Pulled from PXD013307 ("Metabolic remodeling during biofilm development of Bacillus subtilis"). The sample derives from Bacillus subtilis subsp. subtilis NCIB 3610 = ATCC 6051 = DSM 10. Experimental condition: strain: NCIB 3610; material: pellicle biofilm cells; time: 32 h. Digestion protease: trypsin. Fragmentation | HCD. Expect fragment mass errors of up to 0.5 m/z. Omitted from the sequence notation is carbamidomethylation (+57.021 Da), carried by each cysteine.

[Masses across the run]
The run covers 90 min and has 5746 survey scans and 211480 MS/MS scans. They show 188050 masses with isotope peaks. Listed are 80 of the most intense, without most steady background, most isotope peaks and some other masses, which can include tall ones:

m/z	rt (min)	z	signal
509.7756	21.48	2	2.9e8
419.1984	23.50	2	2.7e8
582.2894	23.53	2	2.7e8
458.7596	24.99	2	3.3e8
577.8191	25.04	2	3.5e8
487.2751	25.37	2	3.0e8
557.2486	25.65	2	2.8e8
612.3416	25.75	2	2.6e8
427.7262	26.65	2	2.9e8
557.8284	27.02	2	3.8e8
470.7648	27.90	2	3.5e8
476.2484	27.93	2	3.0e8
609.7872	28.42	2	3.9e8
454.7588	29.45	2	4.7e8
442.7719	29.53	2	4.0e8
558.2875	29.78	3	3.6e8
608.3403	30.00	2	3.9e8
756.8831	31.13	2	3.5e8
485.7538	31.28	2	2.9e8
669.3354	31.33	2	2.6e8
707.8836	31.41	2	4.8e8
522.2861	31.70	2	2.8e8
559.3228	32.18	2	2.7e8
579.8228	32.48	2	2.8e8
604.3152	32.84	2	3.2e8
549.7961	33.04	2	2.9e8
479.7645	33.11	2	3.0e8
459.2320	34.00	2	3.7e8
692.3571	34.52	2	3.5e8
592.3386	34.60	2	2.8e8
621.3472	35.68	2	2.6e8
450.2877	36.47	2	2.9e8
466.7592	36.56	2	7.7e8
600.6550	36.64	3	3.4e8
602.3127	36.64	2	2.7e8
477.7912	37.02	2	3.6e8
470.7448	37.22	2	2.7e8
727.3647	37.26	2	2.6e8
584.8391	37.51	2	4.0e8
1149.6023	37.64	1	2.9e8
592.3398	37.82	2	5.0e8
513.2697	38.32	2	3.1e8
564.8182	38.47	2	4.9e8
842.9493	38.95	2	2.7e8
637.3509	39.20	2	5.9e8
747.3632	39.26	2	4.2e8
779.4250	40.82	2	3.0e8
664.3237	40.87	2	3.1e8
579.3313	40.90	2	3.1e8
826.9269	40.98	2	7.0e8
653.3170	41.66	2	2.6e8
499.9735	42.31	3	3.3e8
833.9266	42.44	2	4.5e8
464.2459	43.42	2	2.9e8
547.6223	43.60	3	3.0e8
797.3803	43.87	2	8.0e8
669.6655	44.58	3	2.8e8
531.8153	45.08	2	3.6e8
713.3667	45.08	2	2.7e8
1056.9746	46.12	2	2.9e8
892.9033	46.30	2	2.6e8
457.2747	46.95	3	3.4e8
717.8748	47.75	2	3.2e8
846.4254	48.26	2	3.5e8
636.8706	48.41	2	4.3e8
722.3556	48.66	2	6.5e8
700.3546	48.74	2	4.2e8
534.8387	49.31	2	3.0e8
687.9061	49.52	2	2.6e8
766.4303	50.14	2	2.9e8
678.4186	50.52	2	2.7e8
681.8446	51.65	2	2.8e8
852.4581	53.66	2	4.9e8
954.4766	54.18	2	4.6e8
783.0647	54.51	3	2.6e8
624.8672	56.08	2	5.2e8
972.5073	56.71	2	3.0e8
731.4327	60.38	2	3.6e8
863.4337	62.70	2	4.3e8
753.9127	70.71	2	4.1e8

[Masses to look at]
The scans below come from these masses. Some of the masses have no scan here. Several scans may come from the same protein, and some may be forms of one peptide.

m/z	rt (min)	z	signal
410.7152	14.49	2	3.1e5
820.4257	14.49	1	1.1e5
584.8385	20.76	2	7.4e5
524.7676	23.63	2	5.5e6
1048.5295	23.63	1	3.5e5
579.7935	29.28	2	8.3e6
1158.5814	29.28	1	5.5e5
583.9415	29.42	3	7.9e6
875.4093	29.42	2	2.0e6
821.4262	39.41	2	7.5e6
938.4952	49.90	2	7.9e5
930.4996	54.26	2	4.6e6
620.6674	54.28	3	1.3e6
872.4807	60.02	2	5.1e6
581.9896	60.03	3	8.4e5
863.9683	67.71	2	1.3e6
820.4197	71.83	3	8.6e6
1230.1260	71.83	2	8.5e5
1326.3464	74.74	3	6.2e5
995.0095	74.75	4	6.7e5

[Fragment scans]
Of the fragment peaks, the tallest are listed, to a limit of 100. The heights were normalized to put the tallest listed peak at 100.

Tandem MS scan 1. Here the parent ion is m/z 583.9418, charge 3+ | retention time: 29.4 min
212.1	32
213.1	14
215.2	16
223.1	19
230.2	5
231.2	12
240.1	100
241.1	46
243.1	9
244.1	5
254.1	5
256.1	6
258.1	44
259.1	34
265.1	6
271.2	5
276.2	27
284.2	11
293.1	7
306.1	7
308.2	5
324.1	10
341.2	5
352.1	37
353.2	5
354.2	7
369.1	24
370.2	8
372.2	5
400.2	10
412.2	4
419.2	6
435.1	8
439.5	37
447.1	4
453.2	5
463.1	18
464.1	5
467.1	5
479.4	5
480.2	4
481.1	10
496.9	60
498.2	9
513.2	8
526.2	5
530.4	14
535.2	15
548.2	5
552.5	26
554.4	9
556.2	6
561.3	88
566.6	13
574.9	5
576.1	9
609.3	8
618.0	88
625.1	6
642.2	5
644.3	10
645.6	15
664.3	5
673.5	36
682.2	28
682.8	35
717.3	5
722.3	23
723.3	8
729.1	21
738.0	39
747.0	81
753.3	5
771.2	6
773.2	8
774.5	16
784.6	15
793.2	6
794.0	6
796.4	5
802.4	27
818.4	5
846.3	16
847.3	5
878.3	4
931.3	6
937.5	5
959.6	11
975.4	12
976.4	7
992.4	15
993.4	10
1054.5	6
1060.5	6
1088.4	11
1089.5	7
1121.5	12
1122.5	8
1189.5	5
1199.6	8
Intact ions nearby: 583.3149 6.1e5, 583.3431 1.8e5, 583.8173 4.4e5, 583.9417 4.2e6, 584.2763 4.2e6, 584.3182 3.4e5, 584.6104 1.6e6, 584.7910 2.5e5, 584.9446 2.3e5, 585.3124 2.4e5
Proposed peptide: EQEELENRPWYEK (prob. 0.99)
From: Phage integrase (zpaO, S5DPV4)
Explained peaks:
a2	230.2
b2-H2O	240.1
b2	258.1
y2	276.2
b3-H2O	369.1
y3 or y6²⁺	439.5
y7²⁺	496.9
b4-H2O or y11³⁺	498.2
y8-H2O²⁺	552.5
b9-H2O²⁺	554.4
y8²⁺	561.3
y9²⁺	618.0
y10²⁺	682.8
y5	722.3
y5 M+1	723.3
b11²⁺	738.0
y11²⁺	747.0
y6	878.3
y7	992.4
y7 M+1	993.4
y8	1121.5
y8 M+1	1122.5

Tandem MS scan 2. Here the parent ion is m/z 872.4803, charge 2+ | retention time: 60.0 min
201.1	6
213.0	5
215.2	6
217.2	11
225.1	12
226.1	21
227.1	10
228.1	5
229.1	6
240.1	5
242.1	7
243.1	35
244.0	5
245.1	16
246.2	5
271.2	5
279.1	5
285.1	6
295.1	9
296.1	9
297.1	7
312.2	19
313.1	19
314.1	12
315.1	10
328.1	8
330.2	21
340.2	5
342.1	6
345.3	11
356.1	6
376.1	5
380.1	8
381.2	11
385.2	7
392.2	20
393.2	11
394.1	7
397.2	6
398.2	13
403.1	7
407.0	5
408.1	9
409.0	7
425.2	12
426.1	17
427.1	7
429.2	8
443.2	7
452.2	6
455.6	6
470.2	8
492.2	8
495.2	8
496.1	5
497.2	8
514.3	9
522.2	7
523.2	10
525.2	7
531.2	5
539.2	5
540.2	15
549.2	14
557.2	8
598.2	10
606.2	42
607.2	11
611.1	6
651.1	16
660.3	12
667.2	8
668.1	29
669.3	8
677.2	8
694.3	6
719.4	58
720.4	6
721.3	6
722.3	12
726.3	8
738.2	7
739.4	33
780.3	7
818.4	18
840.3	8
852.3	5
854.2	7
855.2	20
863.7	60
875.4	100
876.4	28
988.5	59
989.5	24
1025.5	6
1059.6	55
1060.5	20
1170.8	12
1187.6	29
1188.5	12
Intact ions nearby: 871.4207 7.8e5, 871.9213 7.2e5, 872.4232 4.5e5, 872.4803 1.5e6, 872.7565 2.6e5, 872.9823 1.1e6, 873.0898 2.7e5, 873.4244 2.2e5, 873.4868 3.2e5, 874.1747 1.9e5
Proposed peptide: QNSLNQALGVLGGFGLR (prob. 0.99)
From: Phage integrase (zpaO, S5DPV4)
Explained peaks:
b2-NH3	226.1
b2	243.1
y2-NH3	271.2
b3-NH3	313.1
y3-NH3	328.1
b3	330.2
y3	345.3
b4-H2O	425.2
b4-NH3	426.1
b4-NH3 M+1	427.1
b4	443.2
y4	492.2
y5-H2O	531.2
b5-H2O	539.2
b5-NH3	540.2
y5	549.2
b5	557.2
y6	606.2
y6 M+1	607.2
b6-H2O	667.2
b6-NH3	668.1
b6-NH3 M+1	669.3
y7	719.4
y7 M+1	720.4
b7-H2O	738.2
y8	818.4
b8-NH3	852.3
parent-H2O²⁺	863.7
y9	875.4
y9 M+1	876.4
y10	988.5
y10 M+1	989.5
b10	1025.5
y11	1059.6
y11 M+1	1060.5
y12	1187.6
y12 M+1	1188.5

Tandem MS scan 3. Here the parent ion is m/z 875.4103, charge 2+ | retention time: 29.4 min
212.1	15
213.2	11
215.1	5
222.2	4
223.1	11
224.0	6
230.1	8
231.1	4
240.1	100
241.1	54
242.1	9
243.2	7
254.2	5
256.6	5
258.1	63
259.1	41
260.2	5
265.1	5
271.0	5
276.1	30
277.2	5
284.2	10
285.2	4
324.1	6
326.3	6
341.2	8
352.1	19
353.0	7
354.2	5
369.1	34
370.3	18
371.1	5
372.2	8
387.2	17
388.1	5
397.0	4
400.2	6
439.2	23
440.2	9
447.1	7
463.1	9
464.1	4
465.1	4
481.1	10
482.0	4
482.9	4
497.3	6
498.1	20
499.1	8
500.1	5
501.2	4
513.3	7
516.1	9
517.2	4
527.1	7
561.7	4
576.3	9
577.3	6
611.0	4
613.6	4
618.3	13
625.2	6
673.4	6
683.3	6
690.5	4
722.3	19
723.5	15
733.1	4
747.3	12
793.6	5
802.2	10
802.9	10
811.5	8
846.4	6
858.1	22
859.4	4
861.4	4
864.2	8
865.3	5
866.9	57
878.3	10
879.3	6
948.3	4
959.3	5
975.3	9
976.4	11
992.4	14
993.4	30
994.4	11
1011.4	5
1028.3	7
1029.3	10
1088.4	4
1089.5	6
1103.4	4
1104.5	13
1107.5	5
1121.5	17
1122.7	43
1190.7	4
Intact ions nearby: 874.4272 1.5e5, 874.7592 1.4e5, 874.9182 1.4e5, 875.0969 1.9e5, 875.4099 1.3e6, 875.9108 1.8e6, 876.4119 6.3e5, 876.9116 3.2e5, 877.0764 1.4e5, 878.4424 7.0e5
The same neutral mass as scan 1, at another charge and at about the same time. Shared peaks include that scan's b2, y2, y5, y7, y8 and y9²⁺.
Proposed peptide: EQEELENRPWYEK (prob. 0.99)
From: Phage integrase (zpaO, S5DPV4)
Explained peaks:
a2	230.1
b2-H2O	240.1
b2	258.1
y2	276.1
b3-H2O	369.1
b3	387.2
b3 M+1	388.1
y3	439.2
y3 M+1	440.2
b4-H2O	498.1
b4	516.1
b4 M+1	517.2
y9²⁺	618.3
y4	625.2
y5	722.3
y6-NH3	861.4
y7	992.4
b8-NH3	1011.4
y8-H2O	1103.4
y8-NH3	1104.5
b9-H2O	1107.5
y8	1121.5

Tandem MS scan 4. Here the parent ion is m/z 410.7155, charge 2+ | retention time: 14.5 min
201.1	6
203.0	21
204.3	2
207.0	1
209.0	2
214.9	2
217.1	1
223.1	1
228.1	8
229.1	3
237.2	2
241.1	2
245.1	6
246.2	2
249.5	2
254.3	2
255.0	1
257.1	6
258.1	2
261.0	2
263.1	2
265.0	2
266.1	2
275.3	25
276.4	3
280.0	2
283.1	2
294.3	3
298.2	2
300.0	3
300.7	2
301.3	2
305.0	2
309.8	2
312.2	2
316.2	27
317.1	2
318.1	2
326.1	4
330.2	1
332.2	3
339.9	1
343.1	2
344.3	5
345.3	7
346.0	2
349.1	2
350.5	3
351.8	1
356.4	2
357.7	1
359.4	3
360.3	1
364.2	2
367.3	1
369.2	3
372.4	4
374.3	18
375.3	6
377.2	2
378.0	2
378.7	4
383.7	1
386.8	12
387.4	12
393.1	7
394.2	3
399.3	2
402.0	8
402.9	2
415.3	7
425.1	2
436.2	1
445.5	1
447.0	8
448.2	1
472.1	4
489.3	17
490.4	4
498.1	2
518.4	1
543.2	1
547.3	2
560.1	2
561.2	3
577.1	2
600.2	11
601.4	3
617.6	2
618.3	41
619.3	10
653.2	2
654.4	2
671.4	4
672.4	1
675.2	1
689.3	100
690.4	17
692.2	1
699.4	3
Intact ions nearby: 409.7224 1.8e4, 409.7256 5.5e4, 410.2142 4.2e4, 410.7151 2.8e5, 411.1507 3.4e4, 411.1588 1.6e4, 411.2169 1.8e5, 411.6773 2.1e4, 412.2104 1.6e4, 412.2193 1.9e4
Proposed peptide: MAEDVKK (prob. 0.98)
From: Phage integrase (zpaO, S5DPV4)
Explained peaks:
b2	203.0
y2-H2O	257.1
y2	275.3
b3	332.2
y3	374.3
y3 M+1	375.3
b4	447.0
b4 M+1	448.2
y4	489.3
y4 M+1	490.4
y5	618.3
y5 M+1	619.3
y6-H2O	671.4
y6-H2O M+1	672.4
y6	689.3
y6 M+1	690.4

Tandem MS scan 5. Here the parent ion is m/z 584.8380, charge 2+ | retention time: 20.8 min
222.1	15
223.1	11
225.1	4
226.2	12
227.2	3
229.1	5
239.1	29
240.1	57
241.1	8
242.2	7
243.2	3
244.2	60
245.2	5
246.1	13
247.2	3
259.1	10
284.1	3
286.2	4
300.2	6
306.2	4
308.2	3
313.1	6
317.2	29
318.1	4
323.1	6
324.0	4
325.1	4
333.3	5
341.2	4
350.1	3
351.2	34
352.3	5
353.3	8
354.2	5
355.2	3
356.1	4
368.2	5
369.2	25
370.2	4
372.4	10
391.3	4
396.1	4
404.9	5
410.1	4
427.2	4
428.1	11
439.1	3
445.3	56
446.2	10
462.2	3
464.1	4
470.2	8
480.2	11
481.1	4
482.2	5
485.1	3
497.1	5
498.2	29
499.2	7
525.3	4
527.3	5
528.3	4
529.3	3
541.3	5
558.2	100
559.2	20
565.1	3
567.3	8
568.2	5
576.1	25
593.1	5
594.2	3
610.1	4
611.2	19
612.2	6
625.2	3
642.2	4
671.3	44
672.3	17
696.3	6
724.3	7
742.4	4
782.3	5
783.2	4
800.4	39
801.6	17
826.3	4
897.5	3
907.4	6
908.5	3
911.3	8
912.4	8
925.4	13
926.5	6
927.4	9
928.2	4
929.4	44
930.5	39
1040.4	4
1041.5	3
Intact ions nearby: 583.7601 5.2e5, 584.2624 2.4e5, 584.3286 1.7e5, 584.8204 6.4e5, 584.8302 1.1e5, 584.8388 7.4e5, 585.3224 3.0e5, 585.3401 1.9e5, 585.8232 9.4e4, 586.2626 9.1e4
Proposed peptide: KLNATNPSVPK (prob. 0.90)
From: Phage integrase (zpaO, S5DPV4)
Explained peaks:
b2-NH3	225.1
y2-H2O	226.2
y2	244.2
b3	356.1
b4	427.2
y5	527.3
parent-H2O²⁺	576.1
b6	642.2
y7	742.4
b9	925.4
b9 M+1	926.5
y9	927.4
y9 M+1	928.2

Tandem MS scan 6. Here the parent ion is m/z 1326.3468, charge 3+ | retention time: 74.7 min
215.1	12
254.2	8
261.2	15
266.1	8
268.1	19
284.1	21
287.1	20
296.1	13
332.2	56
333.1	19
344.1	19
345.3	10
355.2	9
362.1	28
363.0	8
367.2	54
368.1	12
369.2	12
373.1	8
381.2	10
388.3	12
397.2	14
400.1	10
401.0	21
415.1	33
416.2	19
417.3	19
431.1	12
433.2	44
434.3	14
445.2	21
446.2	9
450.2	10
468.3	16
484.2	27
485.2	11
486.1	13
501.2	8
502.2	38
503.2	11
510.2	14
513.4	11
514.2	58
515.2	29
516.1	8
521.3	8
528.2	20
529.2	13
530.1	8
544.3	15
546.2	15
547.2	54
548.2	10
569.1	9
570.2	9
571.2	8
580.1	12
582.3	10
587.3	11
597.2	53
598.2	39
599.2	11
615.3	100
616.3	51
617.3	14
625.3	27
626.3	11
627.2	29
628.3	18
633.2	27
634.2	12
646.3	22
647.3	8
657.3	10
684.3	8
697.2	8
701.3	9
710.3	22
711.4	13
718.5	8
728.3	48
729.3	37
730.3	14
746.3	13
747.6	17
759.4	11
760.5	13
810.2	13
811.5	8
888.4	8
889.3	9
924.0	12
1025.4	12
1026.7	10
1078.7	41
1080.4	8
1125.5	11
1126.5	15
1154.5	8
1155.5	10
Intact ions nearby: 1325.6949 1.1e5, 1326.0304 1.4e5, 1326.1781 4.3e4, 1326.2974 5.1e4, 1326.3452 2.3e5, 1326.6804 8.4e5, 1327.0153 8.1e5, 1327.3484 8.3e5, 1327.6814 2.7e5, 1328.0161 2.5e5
Proposed peptide: IAFLTSIPGILEDANLSDAYIEESFLEHELVNANTK (prob. 0.90)
From: Phage integrase (zpaO, S5DPV4)
Explained peaks:
b3	332.2
y3-H2O	344.1
y3	362.1
y3 M+1	363.0
y4	433.2
y4 M+1	434.3
b4	445.2
b4 M+1	446.2
b5-H2O	528.2
b5	546.2
y5	547.2
y5 M+1	548.2
b6-H2O	615.3
b6-H2O M+1	616.3
b6	633.2
b6 M+1	634.2
y6	646.3
y6 M+1	647.3
a7	718.5
b7-H2O	728.3
b7	746.3
y7	759.4
y8	888.4
y9	1025.4
y10	1154.5

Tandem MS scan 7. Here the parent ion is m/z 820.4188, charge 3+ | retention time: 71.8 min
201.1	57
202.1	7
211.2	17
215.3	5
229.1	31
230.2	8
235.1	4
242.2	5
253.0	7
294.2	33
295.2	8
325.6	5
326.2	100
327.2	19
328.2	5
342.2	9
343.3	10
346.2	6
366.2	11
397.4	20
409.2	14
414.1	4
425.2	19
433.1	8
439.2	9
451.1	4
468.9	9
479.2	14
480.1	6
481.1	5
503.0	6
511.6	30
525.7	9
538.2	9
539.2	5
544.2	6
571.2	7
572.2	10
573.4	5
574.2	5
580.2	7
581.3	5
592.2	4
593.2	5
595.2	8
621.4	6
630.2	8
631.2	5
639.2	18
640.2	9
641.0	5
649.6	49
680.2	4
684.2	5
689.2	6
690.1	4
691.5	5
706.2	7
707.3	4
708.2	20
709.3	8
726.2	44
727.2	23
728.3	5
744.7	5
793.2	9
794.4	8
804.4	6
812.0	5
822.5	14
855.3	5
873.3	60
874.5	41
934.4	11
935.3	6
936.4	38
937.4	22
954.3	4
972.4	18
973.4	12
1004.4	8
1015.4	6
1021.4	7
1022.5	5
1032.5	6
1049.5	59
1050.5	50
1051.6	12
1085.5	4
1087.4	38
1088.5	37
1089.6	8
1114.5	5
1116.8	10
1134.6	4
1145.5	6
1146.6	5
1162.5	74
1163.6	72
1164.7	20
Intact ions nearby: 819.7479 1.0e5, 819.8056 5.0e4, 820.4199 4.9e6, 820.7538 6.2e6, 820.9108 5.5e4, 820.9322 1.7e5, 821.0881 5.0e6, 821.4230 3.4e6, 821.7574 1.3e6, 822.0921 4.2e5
Proposed peptide: DILNDIHDILPLDVFSTEDFK (prob. 0.99)
From: Phage integrase (zpaO, S5DPV4)
Explained peaks:
a2	201.1
b2	229.1
y2	294.2
b3	342.2
y3	409.2
b4-NH3	439.2
b8²⁺	468.9
b9²⁺	525.7
y4	538.2
b5	571.2
b11²⁺	630.2
y5	639.2
y5 M+1	640.2
y11²⁺	649.6
b6	684.2
y6-H2O	708.2
y6	726.2
y6 M+1	727.2
y7-H2O	855.3
y7	873.3
y7 M+1	874.5
b8	936.4
b8 M+1	937.4
y8	972.4
y8 M+1	973.4
b9	1049.5
b9 M+1	1050.5
y9	1087.4
b10-NH3	1145.5
b10-NH3 M+1	1146.6
b10	1162.5

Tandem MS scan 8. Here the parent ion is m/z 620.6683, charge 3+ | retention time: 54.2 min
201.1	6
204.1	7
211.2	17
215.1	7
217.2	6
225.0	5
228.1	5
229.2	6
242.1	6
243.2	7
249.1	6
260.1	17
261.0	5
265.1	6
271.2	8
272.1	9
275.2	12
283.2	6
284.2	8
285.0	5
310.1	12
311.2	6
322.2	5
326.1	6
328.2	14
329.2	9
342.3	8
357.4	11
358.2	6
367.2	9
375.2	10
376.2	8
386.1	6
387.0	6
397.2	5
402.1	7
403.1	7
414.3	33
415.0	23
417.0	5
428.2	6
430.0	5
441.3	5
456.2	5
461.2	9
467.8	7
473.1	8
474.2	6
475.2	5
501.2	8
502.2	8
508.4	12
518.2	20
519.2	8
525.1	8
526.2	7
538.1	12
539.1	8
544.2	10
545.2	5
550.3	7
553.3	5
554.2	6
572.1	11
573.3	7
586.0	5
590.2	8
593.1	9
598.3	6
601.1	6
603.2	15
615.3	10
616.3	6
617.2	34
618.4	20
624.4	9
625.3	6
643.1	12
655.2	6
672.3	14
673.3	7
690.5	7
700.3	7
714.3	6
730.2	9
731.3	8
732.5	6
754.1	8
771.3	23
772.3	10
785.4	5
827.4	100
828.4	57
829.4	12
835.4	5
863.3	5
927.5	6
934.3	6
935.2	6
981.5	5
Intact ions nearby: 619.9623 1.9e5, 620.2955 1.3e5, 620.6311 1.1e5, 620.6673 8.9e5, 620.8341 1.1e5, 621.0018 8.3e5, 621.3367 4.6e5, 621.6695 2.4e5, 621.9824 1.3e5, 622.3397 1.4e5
Proposed peptide: VAAGAMAAAGYVPIVGWAGK (prob. 0.99)
From: Phage integrase (zpaO, S5DPV4)
Explained peaks:
y2	204.1
b3	242.1
y3	275.2
y8²⁺	414.3
y4	461.2
b12-H2O²⁺	508.4
y5	518.2
y5 M+1	519.2
a7	544.2
y6	617.2
b9	714.3
b10	771.3
b10 M+1	772.3
y8	827.4
y8 M+1	828.4

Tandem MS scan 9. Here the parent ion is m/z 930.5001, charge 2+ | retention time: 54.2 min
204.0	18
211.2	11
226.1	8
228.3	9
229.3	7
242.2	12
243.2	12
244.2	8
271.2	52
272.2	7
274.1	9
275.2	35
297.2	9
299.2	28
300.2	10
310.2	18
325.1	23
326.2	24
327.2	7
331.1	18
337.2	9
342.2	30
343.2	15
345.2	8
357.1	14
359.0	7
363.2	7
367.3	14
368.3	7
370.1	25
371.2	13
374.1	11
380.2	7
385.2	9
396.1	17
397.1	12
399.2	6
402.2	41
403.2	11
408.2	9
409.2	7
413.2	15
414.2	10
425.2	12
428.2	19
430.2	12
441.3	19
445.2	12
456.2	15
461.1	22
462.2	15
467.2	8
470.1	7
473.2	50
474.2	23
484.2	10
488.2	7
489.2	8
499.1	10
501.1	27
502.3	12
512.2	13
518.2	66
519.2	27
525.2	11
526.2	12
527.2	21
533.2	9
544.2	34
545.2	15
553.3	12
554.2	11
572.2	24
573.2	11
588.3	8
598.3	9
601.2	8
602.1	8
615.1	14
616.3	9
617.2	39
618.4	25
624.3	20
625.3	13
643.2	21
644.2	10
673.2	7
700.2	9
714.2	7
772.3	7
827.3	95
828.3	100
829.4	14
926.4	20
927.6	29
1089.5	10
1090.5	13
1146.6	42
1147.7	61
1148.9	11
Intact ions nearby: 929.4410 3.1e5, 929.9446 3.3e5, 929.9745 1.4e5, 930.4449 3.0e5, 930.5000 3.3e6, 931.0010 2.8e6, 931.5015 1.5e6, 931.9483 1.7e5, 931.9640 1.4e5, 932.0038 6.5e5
Same neutral mass as scan 8, at another charge and at about the same time. The peaks in common include that scan's b3, b9, y2, y3, y4, y5, y6 and y8.
Proposed peptide: VAAGAMAAAGYVPIVGWAGK (prob. 0.99)
From: Phage integrase (zpaO, S5DPV4)
Explained peaks:
y2	204.0
b3	242.2
a4	271.2
y3	275.2
b4	299.2
a5	342.2
b5	370.1
y4	461.1
a6	473.2
b6	501.1
b6 M+1	502.3
y5	518.2
y5 M+1	519.2
a7	544.2
b7	572.2
b7 M+1	573.2
y6	617.2
b8	643.2
b8 M+1	644.2
b9	714.2
y8	827.3
y9	926.4
y10	1089.5
y11	1146.6

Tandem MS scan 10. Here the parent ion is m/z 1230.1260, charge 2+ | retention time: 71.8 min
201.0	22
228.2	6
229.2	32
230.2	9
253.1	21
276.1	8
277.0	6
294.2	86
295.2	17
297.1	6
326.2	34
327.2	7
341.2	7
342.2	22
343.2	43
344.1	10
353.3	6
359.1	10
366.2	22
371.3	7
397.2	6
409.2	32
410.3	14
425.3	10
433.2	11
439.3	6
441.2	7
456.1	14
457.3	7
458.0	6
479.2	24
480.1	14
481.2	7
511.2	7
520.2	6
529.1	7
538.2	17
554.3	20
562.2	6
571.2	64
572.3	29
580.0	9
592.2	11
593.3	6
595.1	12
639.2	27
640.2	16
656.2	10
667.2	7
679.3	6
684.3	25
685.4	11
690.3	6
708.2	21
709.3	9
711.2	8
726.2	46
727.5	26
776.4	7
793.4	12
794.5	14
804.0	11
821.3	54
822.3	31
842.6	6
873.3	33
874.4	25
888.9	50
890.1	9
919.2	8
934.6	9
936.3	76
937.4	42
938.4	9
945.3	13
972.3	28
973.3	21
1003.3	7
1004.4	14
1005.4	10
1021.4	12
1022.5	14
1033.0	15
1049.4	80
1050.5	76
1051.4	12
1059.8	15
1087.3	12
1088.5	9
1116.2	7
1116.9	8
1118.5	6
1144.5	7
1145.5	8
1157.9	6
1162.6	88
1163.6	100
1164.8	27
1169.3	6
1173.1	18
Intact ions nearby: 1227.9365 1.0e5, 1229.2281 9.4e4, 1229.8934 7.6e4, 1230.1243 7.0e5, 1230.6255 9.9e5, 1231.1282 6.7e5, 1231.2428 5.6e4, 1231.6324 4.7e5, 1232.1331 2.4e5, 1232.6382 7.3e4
The same neutral mass as scan 7, in a different charge state and at about the same time. Shared peaks include that scan's y2, y3, y4, y5, y6, y7, y8 and y9.
Proposed peptide: DILNDIHDILPLDVFSTEDFK (prob. 0.99)
From: Phage integrase (zpaO, S5DPV4)
Explained peaks:
a2	201.0
b2	229.2
y2-H2O	276.1
y2	294.2
b3	342.2
y3	409.2
b4	456.1
y4-H2O	520.2
y4	538.2
b5	571.2
b5 M+1	572.3
y5	639.2
a6	656.2
b6-NH3	667.2
b6	684.3
b6 M+1	685.4
y6	726.2
a7	793.4
b7	821.3
b7 M+1	822.3
y7	873.3
y15²⁺	888.9
b8	936.3
b8 M+1	937.4
y8	972.3
y8 M+1	973.3
a9	1021.4
b9	1049.4
y9	1087.3
y9 M+1	1088.5
y19²⁺	1116.2
b10-H2O	1144.5
b10-NH3	1145.5
b10	1162.6

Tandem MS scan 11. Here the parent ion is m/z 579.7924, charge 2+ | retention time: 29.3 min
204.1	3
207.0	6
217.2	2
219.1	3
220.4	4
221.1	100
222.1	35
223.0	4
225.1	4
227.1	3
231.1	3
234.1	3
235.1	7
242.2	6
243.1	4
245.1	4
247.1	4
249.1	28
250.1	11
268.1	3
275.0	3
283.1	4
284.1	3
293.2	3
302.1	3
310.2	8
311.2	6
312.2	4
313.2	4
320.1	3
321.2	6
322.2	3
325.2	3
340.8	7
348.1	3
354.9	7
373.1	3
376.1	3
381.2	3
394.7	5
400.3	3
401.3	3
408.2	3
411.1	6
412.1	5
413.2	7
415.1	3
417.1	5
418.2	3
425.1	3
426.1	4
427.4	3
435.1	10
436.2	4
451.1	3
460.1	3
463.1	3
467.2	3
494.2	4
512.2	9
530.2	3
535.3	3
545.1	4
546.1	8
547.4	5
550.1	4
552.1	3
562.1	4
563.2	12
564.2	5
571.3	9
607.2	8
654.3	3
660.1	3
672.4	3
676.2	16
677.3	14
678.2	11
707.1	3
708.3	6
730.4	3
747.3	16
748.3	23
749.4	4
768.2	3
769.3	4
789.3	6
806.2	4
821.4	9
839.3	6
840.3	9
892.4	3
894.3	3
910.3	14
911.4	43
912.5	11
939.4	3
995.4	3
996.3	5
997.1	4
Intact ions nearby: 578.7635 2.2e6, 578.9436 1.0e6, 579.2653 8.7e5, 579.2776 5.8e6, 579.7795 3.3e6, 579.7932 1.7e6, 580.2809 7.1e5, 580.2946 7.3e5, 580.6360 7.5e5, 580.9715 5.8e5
Proposed peptide: TFYALQNSSK (prob. 0.99)
From: Phage integrase (zpaO, S5DPV4)
Explained peaks:
a2	221.1
y2	234.1
b2	249.1
y3	321.2
y4-H2O	417.1
y4	435.1
y4 M+1	436.2
y5-H2O	545.1
y5-NH3	546.1
y5	563.2
y5 M+1	564.2
y6	676.2
y7	747.3
y8	910.3
b9-NH3	995.4

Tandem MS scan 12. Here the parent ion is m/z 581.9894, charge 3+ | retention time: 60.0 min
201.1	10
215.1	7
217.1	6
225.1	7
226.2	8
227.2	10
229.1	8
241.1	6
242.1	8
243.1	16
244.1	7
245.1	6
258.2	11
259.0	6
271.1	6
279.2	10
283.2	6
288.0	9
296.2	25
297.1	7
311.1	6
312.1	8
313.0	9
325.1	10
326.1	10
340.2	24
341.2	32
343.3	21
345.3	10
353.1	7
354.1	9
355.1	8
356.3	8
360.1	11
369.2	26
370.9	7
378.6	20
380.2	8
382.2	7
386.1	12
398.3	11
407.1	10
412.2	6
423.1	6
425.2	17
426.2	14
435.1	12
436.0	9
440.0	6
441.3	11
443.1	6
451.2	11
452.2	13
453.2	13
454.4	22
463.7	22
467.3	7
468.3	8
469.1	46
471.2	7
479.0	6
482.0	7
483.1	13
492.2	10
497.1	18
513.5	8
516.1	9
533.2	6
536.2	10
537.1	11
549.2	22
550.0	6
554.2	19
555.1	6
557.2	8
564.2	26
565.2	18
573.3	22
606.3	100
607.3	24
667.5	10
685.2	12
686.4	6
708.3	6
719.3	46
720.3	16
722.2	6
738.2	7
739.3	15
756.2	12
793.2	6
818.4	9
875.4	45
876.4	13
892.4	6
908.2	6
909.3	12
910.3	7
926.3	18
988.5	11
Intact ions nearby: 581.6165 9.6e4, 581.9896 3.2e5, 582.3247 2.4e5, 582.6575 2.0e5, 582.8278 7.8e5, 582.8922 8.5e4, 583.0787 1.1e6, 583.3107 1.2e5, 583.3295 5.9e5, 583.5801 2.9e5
Same neutral mass as scan 2, at another charge and at about the same time. Recurring here: that scan's y3, y4, y5, y6, y7, y8, y9 and y10.
Proposed peptide: QNSLNQALGVLGGFGLR (prob. 0.99)
From: Phage integrase (zpaO, S5DPV4)
Explained peaks:
a2	215.1
b2	243.1
y2-NH3	271.1
b3-NH3	313.0
y3	345.3
y7²⁺	360.1
b8²⁺	435.1
b4	443.1
b9²⁺	463.7
y4	492.2
y5	549.2
b5	557.2
y6	606.3
y6 M+1	607.3
b6	685.2
b6 M+1	686.4
y7	719.3
y7 M+1	720.3
b7	756.2
y8	818.4
y9	875.4
y9 M+1	876.4
y10	988.5

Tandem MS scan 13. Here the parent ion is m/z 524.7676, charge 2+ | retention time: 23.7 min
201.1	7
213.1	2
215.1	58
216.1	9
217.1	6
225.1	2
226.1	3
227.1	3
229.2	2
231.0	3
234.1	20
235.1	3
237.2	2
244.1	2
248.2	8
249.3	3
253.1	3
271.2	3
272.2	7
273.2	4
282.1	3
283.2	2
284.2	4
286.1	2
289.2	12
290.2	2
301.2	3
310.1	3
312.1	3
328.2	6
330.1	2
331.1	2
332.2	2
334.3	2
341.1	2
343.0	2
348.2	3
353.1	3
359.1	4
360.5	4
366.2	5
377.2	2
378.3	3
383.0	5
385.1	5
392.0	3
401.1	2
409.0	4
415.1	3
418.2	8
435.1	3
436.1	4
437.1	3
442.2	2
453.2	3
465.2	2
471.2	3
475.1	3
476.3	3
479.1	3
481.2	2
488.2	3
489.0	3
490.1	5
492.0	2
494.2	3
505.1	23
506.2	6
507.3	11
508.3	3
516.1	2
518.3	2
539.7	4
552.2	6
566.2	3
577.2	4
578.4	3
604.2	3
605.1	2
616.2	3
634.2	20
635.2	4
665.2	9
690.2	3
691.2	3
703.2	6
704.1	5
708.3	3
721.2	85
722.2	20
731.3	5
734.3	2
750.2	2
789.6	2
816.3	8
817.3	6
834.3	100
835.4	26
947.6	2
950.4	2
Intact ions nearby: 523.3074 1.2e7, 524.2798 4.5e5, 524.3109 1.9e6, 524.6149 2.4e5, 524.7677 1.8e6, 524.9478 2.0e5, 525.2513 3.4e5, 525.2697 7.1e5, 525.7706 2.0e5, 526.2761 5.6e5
Proposed peptide: TLLSESENR (prob. 0.99)
From: Phage integrase (zpaO, S5DPV4)
Explained peaks:
b2	215.1
y2	289.2
b3	328.2
y3-NH3	401.1
b4	415.1
y3	418.2
y4-NH3	488.2
y4	505.1
y4 M+1	506.2
y5	634.2
y5 M+1	635.2
y6	721.2
y6 M+1	722.2
y7-H2O	816.3
y7	834.3
y7 M+1	835.4

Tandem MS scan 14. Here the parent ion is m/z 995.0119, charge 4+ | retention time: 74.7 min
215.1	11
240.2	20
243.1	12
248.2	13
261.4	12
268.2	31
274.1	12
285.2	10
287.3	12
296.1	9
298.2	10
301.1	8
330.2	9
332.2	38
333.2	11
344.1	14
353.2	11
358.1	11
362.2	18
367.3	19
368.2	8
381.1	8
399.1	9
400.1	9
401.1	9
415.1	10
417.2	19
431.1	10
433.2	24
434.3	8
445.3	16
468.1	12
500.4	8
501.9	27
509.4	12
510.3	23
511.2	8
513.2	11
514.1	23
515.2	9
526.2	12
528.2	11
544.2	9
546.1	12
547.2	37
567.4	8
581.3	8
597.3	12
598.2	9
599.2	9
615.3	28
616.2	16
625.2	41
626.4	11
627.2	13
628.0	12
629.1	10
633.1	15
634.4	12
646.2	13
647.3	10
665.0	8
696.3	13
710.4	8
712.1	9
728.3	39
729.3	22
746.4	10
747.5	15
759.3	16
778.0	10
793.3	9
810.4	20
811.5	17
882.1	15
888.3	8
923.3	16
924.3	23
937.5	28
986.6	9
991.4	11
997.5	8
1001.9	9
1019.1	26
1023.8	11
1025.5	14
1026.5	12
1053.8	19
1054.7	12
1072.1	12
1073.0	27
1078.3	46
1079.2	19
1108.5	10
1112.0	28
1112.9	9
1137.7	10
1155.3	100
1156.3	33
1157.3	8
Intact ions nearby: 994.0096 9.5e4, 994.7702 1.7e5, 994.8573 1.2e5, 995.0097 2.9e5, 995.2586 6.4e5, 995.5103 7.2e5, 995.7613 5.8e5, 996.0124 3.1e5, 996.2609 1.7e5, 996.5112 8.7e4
The same neutral mass as scan 6, in a different charge state and at about the same time. Recurring here: scan 6's b7, y3, y4, y5, y6, y7, y8 and y9.
Proposed peptide: IAFLTSIPGILEDANLSDAYIEESFLEHELVNANTK (prob. 0.99)
From: Phage integrase (zpaO, S5DPV4)
Explained peaks:
y2	248.2
b3	332.2
y3	362.2
y4	433.2
y4 M+1	434.3
b4	445.3
y5	547.2
y6	646.2
b7-H2O	728.3
b7-H2O M+1	729.3
b7	746.4
y7	759.3
y8	888.3
y9	1025.5
y9 M+1	1026.5
y29³⁺	1078.3
y20²⁺	1155.3

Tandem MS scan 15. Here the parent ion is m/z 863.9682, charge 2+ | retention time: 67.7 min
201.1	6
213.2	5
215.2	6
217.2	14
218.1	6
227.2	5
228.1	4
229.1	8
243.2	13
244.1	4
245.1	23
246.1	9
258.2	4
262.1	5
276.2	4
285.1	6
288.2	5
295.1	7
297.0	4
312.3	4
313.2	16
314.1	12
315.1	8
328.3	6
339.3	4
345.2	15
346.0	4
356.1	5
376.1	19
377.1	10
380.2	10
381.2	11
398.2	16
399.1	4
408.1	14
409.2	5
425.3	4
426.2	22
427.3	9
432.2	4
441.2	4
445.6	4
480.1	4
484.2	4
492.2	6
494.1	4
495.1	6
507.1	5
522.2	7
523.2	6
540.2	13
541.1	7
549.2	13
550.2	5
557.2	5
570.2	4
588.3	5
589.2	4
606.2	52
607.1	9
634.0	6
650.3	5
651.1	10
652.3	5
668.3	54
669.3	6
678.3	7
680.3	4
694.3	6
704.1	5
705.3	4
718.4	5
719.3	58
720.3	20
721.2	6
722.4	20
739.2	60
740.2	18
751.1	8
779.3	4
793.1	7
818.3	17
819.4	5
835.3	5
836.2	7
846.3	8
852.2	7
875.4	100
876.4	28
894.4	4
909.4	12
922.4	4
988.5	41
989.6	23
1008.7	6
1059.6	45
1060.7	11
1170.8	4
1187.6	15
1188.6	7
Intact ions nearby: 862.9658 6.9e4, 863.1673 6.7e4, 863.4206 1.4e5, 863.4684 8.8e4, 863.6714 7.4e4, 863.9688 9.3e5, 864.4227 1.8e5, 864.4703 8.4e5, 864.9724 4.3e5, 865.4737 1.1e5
Relative to scan 2, the neutral mass is about 17.02 Da lighter. Shared peaks include that scan's y5, y6, y7, y8, y9, y10, y11 and y12. Moved by the same mass: that scan's b3 to 313.2, b4 to 426.2, b5 to 540.2.
Proposed peptide: (-17.03)-QNSLNQALGVLGGFGLR (prob. 0.99)
From: Phage integrase (zpaO, S5DPV4)
Explained peaks:
y2	288.2
b3-H2O	295.1
b3	313.2
y3	345.2
a4	398.2
b4-H2O	408.1
b4	426.2
y4	492.2
b5-H2O	522.2
b5	540.2
y5	549.2
y5 M+1	550.2
y6-H2O	588.3
y6	606.2
y6 M+1	607.1
b6-H2O	650.3
b6-NH3	651.1
b6-NH3 M+1	652.3
b6	668.3
b6 M+1	669.3
y7	719.3
y7 M+1	720.3
b7-NH3	722.4
b7	739.2
b7 M+1	740.2
y8	818.3
y8 M+1	819.4
b8-NH3	835.3
y9	875.4
y9 M+1	876.4
b9	909.4
y10	988.5
y10 M+1	989.6
y11	1059.6
y11 M+1	1060.7
y12	1187.6
y12 M+1	1188.6

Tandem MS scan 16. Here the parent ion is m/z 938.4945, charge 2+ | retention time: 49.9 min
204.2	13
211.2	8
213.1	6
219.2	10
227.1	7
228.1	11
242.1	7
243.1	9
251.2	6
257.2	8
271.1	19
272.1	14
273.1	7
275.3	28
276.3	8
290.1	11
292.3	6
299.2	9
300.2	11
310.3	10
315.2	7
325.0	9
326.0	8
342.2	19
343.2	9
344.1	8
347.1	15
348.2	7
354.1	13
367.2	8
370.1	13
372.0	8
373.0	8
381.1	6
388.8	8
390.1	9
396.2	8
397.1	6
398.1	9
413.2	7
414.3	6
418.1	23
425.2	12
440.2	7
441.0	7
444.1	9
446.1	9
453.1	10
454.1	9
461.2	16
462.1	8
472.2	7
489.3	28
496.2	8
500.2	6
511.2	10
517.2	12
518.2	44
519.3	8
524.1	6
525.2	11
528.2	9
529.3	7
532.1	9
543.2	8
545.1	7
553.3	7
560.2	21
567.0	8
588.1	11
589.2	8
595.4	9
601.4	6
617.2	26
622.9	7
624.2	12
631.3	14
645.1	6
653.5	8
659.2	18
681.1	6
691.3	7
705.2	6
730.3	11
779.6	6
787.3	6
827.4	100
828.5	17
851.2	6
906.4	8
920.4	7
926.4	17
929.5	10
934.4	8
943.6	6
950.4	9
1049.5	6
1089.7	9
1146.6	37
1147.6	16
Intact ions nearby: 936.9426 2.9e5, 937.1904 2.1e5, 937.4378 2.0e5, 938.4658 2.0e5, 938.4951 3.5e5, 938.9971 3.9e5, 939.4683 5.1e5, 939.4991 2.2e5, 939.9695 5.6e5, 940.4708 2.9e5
Relative to scan 9, this peptide measures about 15.99 Da heavier. Shared peaks include that scan's y3, y4, y5, y6, y8, y9, y10 and y11. Shifted by that mass: scan 9's b6 to 517.2, b7 to 588.1, b8 to 659.2.
Proposed peptide: VAAGAM(+15.99)AAAGYVPIVGWAGK (prob. 0.99)
From: Phage integrase (zpaO, S5DPV4)
Explained peaks:
y2	204.2
b3	242.1
y3-H2O	257.2
a4	271.1
y3	275.3
b4	299.2
a5	342.2
b5	370.1
y4	461.2
a6	489.3
b6	517.2
y5	518.2
y5 M+1	519.3
a7	560.2
b7	588.1
y6	617.2
a8	631.3
b8	659.2
b9 or y7	730.3
b10	787.3
y8	827.4
y8 M+1	828.5
y9	926.4
parent-H2O²⁺	929.5
b11	950.4
b12	1049.5
y10	1089.7
y11	1146.6
y11 M+1	1147.6

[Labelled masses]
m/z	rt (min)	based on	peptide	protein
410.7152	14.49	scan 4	MAEDVKK	zpaO
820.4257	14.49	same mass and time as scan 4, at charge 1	MAEDVKK	zpaO
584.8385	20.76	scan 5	KLNATNPSVPK	zpaO
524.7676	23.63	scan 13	TLLSESENR	zpaO
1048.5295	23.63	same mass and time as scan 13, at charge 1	TLLSESENR	zpaO
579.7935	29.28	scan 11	TFYALQNSSK	zpaO
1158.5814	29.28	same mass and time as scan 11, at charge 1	TFYALQNSSK	zpaO
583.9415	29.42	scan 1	EQEELENRPWYEK	zpaO
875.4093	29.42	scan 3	EQEELENRPWYEK	zpaO
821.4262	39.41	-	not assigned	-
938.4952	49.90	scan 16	VAAGAM(+15.99)AAAGYVPIVGWAGK	zpaO
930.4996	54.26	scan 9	VAAGAMAAAGYVPIVGWAGK	zpaO
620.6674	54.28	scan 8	VAAGAMAAAGYVPIVGWAGK	zpaO
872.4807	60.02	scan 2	QNSLNQALGVLGGFGLR	zpaO
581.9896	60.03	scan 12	QNSLNQALGVLGGFGLR	zpaO
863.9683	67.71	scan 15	(-17.03)-QNSLNQALGVLGGFGLR	zpaO
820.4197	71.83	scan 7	DILNDIHDILPLDVFSTEDFK	zpaO
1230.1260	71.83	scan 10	DILNDIHDILPLDVFSTEDFK	zpaO
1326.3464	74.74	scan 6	IAFLTSIPGILEDANLSDAYIEESFLEHELVNANTK	zpaO
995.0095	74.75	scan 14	IAFLTSIPGILEDANLSDAYIEESFLEHELVNANTK	zpaO

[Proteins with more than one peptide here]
- Scans 1, 2, 3, 4, 5, 6, 7, 8, 9, 10, 11, 12, 13, 14, 15 and 16: 9 peptides of Phage integrase (zpaO, S5DPV4). These scans cover residues 8-16, 75-110, 124-144, 217-223, 244-256, 295-314, 344-353, 384-400 and 405-415 of its 539 residues.